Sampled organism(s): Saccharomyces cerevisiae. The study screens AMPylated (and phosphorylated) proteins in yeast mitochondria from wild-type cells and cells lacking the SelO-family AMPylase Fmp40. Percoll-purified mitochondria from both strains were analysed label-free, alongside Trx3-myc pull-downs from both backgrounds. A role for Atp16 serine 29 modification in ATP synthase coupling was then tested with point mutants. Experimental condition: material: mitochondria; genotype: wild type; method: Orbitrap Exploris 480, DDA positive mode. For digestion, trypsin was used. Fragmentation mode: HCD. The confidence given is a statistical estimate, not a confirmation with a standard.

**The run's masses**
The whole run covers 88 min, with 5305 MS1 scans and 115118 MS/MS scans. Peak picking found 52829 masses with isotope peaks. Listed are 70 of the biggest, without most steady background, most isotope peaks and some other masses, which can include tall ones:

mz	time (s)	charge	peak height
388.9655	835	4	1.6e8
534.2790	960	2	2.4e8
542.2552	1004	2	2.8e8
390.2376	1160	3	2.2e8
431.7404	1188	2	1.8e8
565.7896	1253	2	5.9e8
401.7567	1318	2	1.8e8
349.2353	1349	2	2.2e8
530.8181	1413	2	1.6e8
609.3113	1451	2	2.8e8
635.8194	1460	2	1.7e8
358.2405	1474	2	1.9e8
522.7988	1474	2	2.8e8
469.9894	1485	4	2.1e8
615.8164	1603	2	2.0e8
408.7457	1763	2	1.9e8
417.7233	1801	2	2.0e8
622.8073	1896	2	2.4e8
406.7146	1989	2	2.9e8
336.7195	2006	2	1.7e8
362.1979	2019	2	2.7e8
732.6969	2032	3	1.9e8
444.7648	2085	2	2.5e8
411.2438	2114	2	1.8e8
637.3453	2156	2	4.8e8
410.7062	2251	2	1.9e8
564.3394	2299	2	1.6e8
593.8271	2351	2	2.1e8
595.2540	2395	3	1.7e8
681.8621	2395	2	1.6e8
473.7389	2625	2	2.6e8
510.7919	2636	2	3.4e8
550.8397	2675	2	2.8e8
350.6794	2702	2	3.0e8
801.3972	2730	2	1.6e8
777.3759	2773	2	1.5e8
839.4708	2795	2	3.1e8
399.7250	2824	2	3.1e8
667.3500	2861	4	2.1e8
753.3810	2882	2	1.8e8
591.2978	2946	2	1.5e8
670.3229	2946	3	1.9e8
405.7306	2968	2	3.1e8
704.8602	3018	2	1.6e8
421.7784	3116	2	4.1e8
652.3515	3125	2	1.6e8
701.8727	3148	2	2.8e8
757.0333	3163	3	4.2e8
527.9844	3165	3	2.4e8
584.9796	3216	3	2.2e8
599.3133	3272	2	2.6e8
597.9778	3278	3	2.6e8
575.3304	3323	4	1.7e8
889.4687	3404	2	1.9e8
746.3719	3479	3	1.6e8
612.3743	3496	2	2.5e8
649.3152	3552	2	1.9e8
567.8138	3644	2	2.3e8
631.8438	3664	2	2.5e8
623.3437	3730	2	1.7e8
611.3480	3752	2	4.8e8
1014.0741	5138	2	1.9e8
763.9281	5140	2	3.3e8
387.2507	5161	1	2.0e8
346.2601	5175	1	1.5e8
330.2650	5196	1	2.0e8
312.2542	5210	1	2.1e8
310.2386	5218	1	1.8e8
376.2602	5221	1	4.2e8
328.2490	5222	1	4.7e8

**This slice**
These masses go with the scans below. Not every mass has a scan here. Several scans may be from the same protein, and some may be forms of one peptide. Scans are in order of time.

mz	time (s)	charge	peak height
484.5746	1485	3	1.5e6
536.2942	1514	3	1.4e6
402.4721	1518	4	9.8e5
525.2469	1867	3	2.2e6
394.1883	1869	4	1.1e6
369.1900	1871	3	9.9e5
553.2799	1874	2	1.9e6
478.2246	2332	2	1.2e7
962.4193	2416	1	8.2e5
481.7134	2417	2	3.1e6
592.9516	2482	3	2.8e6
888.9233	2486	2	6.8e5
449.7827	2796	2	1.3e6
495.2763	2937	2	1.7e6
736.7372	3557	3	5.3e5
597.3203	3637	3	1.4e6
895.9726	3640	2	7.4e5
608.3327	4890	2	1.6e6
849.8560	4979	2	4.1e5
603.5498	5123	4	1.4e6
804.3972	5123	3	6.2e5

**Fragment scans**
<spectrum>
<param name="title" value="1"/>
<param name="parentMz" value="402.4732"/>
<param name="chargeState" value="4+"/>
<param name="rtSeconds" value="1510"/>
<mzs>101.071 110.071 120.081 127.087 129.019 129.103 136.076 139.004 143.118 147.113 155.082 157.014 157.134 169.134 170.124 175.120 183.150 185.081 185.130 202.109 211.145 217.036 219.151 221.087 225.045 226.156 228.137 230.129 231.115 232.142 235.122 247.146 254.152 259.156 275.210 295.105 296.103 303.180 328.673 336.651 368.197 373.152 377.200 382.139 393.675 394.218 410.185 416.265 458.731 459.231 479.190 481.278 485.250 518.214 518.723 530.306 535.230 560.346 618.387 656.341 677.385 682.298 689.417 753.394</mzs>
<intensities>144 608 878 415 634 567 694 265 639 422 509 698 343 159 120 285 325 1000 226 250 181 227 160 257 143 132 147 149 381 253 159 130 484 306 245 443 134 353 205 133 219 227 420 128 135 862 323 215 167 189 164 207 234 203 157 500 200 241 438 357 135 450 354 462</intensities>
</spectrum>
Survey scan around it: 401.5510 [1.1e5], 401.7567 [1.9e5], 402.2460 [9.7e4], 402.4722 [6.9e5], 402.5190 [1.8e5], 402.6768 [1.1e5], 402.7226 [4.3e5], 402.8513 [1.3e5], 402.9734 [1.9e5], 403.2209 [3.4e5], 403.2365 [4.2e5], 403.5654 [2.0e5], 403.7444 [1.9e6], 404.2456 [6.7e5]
Explained peaks: 147.11 y1 | 275.21 y2 | 656.34 y5 | 328.67 y5++ | 753.39 y6 | 377.20 y6++ | 458.73 y7++ | 155.08 b2 | 254.15 b3 | 481.28 b5 | 129.10 y1-H2O | 368.20 y6-H2O++ | 127.09 a2 | 226.16 a3 | 382.14 internal HED | 479.19 internal PHED | 110.07 H immonium | 136.08 Y immonium | 459.23 y7++ iso1
Putative IDs:
1) GPVINPLYPHEDKK - firm, 99%

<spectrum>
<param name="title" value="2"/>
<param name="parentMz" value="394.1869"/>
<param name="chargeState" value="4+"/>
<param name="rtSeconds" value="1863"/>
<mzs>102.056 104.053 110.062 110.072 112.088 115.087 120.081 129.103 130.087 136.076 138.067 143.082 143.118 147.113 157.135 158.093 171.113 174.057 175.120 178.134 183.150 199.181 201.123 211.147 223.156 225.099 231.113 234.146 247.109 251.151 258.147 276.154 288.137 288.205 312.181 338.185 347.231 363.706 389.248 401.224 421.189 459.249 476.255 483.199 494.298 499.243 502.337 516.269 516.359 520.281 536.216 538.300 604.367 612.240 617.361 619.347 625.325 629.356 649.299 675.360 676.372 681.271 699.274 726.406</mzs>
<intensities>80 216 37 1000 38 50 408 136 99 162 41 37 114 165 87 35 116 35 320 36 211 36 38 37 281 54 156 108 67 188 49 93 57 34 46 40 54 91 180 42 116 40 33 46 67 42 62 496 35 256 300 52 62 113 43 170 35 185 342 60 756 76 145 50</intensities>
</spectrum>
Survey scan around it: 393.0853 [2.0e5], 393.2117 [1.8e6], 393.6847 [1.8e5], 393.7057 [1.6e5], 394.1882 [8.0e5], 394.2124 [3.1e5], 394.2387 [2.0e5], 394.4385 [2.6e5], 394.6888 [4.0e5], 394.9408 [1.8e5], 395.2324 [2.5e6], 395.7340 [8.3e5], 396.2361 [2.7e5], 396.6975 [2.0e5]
Explained peaks: 175.12 y1 | 312.18 y2 | 459.25 y3 | 516.27 y4 | 629.36 y5 | 726.41 y6 | 363.71 y6++ | 158.09 y1-NH3 | 499.24 y4-NH3 | 483.20 b4-H2O | 612.24 b5-H2O | 699.27 b6-H2O | 102.06 a1 | 143.12 internal IG-CO | 171.11 internal IG | 183.15 internal PI-CO | 211.15 internal PI | 225.10 internal SH | 104.05 M immonium | 110.07 H immonium | 112.09 R-NH3 immonium | 120.08 F immonium
Putative IDs:
1) EFSHESMPIGFHR - firm, 99%

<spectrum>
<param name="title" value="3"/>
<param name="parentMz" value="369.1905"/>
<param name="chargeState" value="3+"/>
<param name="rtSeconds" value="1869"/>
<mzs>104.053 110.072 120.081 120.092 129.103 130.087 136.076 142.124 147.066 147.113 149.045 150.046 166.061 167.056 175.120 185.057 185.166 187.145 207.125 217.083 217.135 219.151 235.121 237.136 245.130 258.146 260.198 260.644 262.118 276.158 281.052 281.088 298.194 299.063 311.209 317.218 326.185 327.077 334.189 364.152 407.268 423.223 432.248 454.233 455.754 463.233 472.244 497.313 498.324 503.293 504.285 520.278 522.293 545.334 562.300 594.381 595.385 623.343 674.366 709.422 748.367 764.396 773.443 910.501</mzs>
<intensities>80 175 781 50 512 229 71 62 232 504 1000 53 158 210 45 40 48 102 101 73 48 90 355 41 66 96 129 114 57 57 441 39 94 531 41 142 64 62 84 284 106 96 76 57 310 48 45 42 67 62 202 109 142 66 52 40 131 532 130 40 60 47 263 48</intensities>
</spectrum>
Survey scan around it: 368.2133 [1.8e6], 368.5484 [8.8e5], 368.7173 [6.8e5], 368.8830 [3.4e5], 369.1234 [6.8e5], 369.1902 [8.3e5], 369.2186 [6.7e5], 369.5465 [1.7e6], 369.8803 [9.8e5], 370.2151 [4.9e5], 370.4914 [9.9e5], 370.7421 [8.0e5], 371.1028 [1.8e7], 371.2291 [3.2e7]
Explained peaks: 147.11 y1 | 276.16 y2 | 423.22 y3 | 520.28 y4 | 260.64 y4++ | 472.24 b4 | 129.10 y1-H2O | 130.09 y1-NH3 | 258.15 y2-H2O | 454.23 b4-H2O | 120.08 F immonium
Putative IDs:
1) DDKLNPFEK - firm, 99%

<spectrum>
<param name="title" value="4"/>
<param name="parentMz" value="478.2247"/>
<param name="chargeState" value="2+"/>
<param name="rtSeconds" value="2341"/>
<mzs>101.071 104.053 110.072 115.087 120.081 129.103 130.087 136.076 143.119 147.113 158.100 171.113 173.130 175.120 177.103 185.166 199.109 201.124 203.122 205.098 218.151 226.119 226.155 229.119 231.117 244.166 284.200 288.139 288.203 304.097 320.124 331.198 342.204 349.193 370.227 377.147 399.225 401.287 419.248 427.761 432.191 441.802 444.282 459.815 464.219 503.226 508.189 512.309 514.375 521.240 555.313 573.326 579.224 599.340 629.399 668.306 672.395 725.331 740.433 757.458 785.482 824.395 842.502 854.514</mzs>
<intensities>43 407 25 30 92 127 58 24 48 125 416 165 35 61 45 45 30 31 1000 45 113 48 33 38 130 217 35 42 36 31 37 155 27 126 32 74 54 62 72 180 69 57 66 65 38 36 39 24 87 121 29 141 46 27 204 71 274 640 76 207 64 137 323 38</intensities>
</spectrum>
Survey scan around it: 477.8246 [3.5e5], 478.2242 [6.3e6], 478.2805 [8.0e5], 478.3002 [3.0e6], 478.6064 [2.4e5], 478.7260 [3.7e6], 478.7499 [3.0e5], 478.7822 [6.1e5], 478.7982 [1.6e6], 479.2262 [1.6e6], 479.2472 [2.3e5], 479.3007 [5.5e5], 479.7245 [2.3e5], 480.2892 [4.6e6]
Explained peaks: 147.11 y1 | 218.15 y2 | 349.19 y3 | 464.22 y4 | 521.24 y5 | 668.31 y6 | 725.33 y7 | 824.40 y8 | 231.12 b2 | 288.14 b3 | 129.10 y1-H2O | 130.09 y1-NH3 | 201.12 y2-NH3 | 503.23 y5-H2O | 203.12 a2 | 177.10 internal GF-CO | 205.10 internal GF | 304.10 internal GDM | 320.12 internal FGD | 377.15 internal GFGD | 104.05 M immonium | 120.08 F immonium
Putative IDs:
1) MVGFGDMAK - firm, 99%

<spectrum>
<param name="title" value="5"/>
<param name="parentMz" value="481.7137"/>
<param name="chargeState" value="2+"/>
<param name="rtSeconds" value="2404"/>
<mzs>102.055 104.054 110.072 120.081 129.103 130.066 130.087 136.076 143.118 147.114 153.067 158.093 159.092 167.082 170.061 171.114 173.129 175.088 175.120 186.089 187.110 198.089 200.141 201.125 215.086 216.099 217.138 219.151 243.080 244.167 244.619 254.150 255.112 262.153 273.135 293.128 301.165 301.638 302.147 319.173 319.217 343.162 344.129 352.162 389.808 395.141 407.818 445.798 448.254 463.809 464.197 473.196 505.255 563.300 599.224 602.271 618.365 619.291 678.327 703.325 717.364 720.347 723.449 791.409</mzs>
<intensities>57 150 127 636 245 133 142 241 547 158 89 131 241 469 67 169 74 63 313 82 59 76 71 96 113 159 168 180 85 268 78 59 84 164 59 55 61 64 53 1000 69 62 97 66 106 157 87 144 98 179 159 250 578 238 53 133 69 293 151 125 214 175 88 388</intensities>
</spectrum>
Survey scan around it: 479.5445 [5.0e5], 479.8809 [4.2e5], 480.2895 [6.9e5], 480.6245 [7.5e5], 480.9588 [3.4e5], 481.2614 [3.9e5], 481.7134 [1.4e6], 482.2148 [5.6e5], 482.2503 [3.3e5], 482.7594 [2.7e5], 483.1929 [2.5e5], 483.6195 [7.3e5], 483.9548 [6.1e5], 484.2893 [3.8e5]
Explained peaks: 175.12 y1 | 262.15 y2 | 319.17 y3 | 505.26 y4 | 720.35 y6 | 243.08 b2 | 344.13 b3 | 158.09 y1-NH3 | 301.17 y3-H2O | 302.15 y3-NH3 | 244.62 y4-NH3++ | 602.27 y5-NH3 | 301.64 y5-NH3++ | 703.33 y6-NH3 | 352.16 y6-NH3++ | 215.09 a2 | 473.20 precursor-NH3++ | 104.05 M immonium | 159.09 W immonium
Putative IDs:
1) (pyro)-QMTNWGSR - firm, 99%

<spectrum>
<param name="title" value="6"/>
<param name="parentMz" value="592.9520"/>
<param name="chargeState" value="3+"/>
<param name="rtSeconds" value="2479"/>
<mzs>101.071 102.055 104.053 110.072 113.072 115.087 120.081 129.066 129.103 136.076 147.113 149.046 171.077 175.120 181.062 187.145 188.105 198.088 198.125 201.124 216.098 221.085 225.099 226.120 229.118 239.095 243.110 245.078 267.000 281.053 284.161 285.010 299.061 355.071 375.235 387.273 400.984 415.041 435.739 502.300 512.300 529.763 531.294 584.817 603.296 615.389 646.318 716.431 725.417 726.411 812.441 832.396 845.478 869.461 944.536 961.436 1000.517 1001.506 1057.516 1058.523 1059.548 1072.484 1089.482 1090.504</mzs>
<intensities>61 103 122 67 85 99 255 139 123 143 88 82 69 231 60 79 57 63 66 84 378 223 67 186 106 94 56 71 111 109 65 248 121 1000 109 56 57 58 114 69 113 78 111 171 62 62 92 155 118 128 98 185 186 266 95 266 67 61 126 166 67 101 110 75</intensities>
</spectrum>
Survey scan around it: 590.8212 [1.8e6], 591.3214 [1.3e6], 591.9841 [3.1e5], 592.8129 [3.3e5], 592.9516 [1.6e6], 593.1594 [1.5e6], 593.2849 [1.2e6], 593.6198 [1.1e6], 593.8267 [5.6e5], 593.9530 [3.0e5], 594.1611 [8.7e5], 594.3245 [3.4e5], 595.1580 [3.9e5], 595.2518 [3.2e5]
Explained peaks: 175.12 y1 | 375.24 y3 | 512.30 y4 | 725.42 y7 | 812.44 y8 | 869.46 y9 | 1000.52 y10 | 1057.52 y11 | 216.10 b2 | 198.09 b2-H2O | 188.11 a2 | 102.06 E immonium | 104.05 M immonium | 110.07 H immonium | 120.08 F immonium | 1058.52 y11 iso1
Putative IDs:
1) TNLDEFGMGSGGVHSIR - firm, 99%
Probable second peptide in the scan: QNVETLDIVR/2 at m/z 593.83, with 243.11 b2 | 387.27 y3 | 502.30 y4 | 615.39 y5 | 716.43 y6 | 845.48 y7

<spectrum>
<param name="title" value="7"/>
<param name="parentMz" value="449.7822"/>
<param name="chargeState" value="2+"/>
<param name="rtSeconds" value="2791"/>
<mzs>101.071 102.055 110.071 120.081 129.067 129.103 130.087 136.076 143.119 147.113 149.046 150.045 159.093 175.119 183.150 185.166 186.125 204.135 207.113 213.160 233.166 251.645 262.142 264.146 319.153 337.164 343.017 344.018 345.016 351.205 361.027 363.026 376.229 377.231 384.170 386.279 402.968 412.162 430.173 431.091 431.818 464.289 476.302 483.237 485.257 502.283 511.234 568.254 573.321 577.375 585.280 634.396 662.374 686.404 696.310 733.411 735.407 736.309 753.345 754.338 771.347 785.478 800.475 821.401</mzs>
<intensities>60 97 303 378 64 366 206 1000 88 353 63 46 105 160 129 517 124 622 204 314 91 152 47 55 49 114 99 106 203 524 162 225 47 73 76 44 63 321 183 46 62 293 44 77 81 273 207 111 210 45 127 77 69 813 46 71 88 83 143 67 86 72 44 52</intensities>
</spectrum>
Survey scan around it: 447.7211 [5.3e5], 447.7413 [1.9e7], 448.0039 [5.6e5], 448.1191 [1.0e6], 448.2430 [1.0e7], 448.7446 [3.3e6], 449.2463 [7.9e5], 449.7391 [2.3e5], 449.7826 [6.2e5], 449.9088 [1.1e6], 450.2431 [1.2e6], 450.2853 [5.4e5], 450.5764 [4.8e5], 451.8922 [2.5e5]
Explained peaks: 175.12 y1 | 502.28 y4 | 251.65 y4++ | 573.32 y5 | 686.40 y6 | 785.48 y7 | 213.16 b2 | 485.26 y4-NH3 | 185.17 a2
Putative IDs:
1) LVLAPMVR - firm, 98%
Probable second peptide in the scan: EYHVGQGLLFGK/3 at m/z 449.91, with 147.11 y1 | 204.14 y2 | 351.21 y3 | 430.17 b3 | 464.29 y4 | 577.38 y5 | 634.40 y6 | 771.35 b7

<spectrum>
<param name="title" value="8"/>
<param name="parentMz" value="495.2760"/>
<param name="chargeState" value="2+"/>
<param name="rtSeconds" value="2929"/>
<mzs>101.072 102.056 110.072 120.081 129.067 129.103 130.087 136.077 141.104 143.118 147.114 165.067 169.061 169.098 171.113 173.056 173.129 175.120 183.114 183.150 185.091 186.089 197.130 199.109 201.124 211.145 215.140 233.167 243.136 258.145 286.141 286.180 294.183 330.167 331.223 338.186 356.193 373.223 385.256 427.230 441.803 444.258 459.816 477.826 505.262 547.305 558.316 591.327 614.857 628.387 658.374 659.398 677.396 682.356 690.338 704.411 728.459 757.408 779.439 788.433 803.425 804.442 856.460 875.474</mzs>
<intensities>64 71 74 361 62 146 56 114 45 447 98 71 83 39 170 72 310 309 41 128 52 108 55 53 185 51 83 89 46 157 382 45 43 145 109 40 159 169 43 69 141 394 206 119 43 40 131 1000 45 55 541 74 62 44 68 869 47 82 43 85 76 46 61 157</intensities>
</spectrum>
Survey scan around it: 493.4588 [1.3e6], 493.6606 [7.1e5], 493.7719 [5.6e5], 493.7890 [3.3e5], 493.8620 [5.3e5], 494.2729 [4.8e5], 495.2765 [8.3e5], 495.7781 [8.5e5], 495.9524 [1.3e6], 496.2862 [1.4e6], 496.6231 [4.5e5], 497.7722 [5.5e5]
Explained peaks: 175.12 y1 | 373.22 y3 | 444.26 y4 | 591.33 y5 | 704.41 y6 | 173.06 b2 | 286.14 b3 | 356.19 y3-NH3 | 427.23 y4-NH3 | 258.15 a3 | 141.10 internal AP-CO | 143.12 internal GI-CO | 169.10 internal AP | 171.11 internal GI | 199.11 internal PT | 120.08 F immonium
Putative IDs:
1) DGILFAPTR - firm, 99%

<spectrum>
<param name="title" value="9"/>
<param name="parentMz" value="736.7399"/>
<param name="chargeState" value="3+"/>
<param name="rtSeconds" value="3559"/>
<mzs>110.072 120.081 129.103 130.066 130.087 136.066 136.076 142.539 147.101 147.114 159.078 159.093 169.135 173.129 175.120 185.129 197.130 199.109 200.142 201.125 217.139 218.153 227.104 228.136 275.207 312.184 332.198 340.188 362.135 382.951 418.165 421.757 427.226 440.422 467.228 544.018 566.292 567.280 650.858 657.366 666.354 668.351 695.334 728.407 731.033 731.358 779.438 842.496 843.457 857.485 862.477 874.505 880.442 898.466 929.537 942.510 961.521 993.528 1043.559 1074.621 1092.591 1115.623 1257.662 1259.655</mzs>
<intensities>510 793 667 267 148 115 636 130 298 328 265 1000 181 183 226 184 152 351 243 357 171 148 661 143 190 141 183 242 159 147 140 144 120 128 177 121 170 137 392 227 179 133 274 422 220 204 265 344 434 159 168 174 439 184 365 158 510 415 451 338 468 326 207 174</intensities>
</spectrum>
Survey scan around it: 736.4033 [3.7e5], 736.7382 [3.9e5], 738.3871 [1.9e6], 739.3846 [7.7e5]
Explained peaks: 147.11 y1 | 275.21 y2 | 421.76 y7++ | 929.54 y8 | 1115.62 y9 | 880.44 b9 | 993.53 b10 | 1092.59 b11 | 129.10 y1-H2O | 130.09 y1-NH3 | 217.14 a2 | 340.19 internal PEI | 110.07 H immonium | 159.09 W immonium
Putative IDs:
1) LMALAHGADLVWSPEIIDKK picked at isotope +1 - good, 90%

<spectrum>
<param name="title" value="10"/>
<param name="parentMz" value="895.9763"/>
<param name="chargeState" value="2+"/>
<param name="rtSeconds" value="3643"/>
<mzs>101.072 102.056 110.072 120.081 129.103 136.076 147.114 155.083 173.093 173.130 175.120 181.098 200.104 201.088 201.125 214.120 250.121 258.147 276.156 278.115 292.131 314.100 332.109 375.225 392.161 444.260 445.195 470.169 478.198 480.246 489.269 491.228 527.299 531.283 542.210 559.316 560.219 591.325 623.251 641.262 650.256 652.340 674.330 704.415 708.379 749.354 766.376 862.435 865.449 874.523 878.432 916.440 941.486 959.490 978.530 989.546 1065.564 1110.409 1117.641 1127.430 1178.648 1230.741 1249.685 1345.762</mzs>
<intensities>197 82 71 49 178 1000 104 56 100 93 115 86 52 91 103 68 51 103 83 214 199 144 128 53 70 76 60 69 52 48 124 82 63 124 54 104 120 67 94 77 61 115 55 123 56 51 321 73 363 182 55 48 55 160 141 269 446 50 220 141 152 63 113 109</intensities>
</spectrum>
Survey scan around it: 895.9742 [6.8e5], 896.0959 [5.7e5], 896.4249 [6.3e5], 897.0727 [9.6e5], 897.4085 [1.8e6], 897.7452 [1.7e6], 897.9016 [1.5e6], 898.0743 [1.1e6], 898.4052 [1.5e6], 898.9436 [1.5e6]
Explained peaks: 175.12 y1 | 444.26 y4 | 591.33 y5 | 704.42 y6 | 874.52 y8 | 989.55 y9 | 1117.64 y10 | 559.32 y10++ | 1230.74 y11 | 1345.76 y12 | 332.11 b3 | 445.20 b4 | 560.22 b5 | 916.44 b8 | 314.10 b3-H2O | 542.21 b5-H2O | 102.06 E immonium | 120.08 F immonium
Putative IDs:
1) DSELDIKDGILFAPTR picked at isotope +1 - firm, 99%

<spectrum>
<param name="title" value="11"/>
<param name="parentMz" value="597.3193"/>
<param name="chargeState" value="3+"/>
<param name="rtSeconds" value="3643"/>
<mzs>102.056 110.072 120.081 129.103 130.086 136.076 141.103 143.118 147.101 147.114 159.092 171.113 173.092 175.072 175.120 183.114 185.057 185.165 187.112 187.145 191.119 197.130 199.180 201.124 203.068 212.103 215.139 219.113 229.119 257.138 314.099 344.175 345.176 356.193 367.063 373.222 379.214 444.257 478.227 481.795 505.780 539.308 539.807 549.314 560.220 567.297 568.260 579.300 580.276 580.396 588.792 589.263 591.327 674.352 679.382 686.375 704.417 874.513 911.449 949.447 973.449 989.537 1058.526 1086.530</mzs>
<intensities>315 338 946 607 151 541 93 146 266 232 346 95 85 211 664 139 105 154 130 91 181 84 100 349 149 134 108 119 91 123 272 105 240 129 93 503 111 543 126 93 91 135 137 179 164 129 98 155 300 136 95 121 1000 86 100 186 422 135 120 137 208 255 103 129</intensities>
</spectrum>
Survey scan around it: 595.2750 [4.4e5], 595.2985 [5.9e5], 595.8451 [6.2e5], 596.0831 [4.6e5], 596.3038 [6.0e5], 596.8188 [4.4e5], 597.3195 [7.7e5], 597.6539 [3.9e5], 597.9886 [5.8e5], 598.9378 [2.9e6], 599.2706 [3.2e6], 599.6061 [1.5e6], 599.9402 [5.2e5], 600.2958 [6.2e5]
Compared with scan 8, this peptide measures about 800.40 Da heavier. Shared peaks include that scan's y1, y3, y4, y5 and y6. Moved by the same mass: that scan's b2 to 973.45 (b9 here), b3 to 1086.53 (b10 here).
Explained peaks: 175.12 y1 | 373.22 y3 | 187.11 y3++ | 444.26 y4 | 591.33 y5 | 704.42 y6 | 874.51 y8 | 989.54 y9 | 203.07 b2 | 560.22 b5 | 973.45 b9 | 1086.53 b10 | 356.19 y3-NH3 | 185.06 b2-H2O | 314.10 b3-H2O | 478.23 b9-H2O++ | 175.07 a2 | 143.12 internal GI-CO | 171.11 internal GI | 191.12 internal FA-CO | 201.12 internal LD-CO | 219.11 internal FA | 229.12 internal LD | 102.06 E immonium | 120.08 F immonium
Putative IDs:
1) DSELDIKDGILFAPTR - firm, 99%

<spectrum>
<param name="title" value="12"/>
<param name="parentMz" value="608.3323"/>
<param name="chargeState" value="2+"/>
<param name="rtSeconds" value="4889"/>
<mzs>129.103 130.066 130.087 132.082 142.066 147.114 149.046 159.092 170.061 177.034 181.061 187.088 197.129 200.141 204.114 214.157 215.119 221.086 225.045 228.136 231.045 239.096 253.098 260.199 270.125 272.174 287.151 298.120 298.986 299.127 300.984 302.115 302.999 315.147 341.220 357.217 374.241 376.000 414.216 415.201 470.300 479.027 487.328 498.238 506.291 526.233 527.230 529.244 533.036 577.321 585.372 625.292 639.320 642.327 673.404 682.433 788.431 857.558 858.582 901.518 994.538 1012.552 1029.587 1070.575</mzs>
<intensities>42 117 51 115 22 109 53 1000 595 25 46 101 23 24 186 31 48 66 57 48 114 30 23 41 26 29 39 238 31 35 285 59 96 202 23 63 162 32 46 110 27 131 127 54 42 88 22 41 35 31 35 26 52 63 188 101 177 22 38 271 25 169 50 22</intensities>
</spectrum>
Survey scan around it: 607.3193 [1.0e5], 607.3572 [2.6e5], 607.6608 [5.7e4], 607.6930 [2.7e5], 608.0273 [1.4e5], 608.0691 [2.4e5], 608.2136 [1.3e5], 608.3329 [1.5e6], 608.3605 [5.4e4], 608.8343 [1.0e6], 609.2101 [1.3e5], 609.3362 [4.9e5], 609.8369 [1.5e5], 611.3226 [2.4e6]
Explained peaks: 147.11 y1 | 260.20 y2 | 374.24 y3 | 487.33 y4 | 673.40 y5 | 788.43 y6 | 901.52 y7 | 1029.59 y8 | 315.15 b2 | 129.10 y1-H2O | 130.09 y1-NH3 | 357.22 y3-NH3 | 470.30 y4-NH3 | 1012.55 y8-NH3 | 506.29 y8-H2O++ | 298.12 b2-NH3 | 526.23 b4-NH3 | 287.15 a2 | 200.14 internal LN-CO | 228.14 internal LN | 302.12 internal DW | 341.22 internal LNL | 414.22 internal WLN | 415.20 internal IDW | 529.24 internal DWLN | 159.09 W immonium
Putative IDs:
1) WQIDWLNLK - firm, 99%

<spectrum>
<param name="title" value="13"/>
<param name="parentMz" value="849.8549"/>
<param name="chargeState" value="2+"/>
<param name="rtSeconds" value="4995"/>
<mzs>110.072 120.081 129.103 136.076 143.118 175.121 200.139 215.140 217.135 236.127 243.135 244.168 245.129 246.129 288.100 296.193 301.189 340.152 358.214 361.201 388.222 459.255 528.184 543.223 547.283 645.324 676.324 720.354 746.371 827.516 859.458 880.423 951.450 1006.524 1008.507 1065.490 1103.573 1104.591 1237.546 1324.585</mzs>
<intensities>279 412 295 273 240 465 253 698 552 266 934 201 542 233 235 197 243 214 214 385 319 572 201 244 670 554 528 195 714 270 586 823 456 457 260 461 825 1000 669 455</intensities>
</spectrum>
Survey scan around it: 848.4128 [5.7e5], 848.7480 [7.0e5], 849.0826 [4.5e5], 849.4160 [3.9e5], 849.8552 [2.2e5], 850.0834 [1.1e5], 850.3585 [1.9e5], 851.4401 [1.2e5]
Explained peaks: 175.12 y1 | 361.20 y2 | 547.28 y3 | 676.32 y4 | 880.42 y6 | 951.45 y7 | 1065.49 y8 | 1237.55 y10 | 1324.59 y11 | 288.10 b2 | 120.08 F immonium
Putative IDs:
1) (ac)-MNSSGDNAGFEWWR - firm, 99%

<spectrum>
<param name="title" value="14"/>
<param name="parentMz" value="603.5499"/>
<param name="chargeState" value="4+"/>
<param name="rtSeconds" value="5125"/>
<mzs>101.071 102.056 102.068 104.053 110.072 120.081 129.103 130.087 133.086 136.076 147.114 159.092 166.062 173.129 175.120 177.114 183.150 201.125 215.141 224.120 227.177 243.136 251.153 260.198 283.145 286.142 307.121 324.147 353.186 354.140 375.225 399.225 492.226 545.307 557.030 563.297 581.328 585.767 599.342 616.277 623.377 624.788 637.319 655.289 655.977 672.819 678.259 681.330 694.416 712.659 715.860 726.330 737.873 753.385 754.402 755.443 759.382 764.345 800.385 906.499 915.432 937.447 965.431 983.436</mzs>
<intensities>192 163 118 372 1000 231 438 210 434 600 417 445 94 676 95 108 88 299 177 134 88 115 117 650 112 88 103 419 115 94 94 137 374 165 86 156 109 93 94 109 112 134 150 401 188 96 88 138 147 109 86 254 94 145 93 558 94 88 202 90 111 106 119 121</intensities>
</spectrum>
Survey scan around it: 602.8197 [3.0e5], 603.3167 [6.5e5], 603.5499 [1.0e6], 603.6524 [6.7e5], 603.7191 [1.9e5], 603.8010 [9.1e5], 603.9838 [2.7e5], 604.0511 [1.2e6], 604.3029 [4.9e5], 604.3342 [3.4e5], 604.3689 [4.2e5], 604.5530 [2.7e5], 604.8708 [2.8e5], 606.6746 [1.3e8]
Explained peaks: 147.11 y1 | 260.20 y2 | 375.23 y3 | 637.32 y5 | 800.39 y6 | 937.45 y7 | 557.03 y18++++ | 324.15 b2 | 624.79 b10++ | 681.33 b11++ | 737.87 b12++ | 129.10 y1-H2O | 130.09 y1-NH3 | 764.35 b6-H2O | 354.14 internal SHE | 102.06 E immonium | 110.07 H immonium | 120.08 F immonium | 136.08 Y immonium | 159.09 W immonium
Putative IDs:
1) WHLEDTLSHELIHYFDDLK - firm, 99%
Probable second peptide in the scan: APIEVLAETMPILEQR/3 at m/z 604.00, with 175.12 y1 | 545.31 y4 | 623.38 b6 | 694.42 b7 | 755.44 y6

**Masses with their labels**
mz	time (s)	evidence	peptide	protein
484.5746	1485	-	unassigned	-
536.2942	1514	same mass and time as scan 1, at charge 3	GPVINPLYPHEDKK	HER2
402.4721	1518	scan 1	GPVINPLYPHEDKK	HER2
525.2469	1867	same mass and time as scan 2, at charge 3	EFSHESMPIGFHR	HER2
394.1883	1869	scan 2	EFSHESMPIGFHR	HER2
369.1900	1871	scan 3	DDKLNPFEK	YHM2
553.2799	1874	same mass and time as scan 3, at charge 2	DDKLNPFEK	YHM2
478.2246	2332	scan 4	MVGFGDMAK	YHM2
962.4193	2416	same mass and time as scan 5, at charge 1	(pyro)-QMTNWGSR	YHM2
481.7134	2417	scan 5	(pyro)-QMTNWGSR	YHM2
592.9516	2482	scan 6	TNLDEFGMGSGGVHSIR	HER2
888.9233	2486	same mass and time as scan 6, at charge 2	TNLDEFGMGSGGVHSIR	HER2
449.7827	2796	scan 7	LVLAPMVR	SMM1
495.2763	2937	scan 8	DGILFAPTR	HER2
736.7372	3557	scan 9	LMALAHGADLVWSPEIIDKK picked at isotope +1	SMM1
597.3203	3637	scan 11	DSELDIKDGILFAPTR	HER2
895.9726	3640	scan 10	DSELDIKDGILFAPTR picked at isotope +1	HER2
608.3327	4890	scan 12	WQIDWLNLK	ATP23
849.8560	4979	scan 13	(ac)-MNSSGDNAGFEWWR	ATP23
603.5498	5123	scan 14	WHLEDTLSHELIHYFDDLK	ATP23
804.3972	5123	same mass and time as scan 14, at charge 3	WHLEDTLSHELIHYFDDLK	ATP23

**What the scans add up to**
- Scans 1, 2, 6, 8, 10 and 11: 5 peptides of Glutamyl-tRNA(Gln) amidotransferase subunit A, mitochondrial (HER2, Q03557). These scans cover residues 95-125, 242-254 and 309-324 of its 464 residues.
- Scans 3, 4 and 5: 3 peptides of Citrate/oxoglutarate carrier protein (YHM2, Q04013). These scans cover residues 182-189, 210-218 and 291-299 of its 314 residues.
- Scans 7 and 9: 2 peptides of tRNA-dihydrouridine(20) synthase [NAD(P)+] (SMM1, P53720). These scans cover residues 8-15 and 23-42 of its 384 residues.
- Scans 12, 13 and 14: 3 peptides of Mitochondrial inner membrane protease ATP23 (ATP23, P53722). These scans cover residues 1-14 and 116-143 of its 227 residues.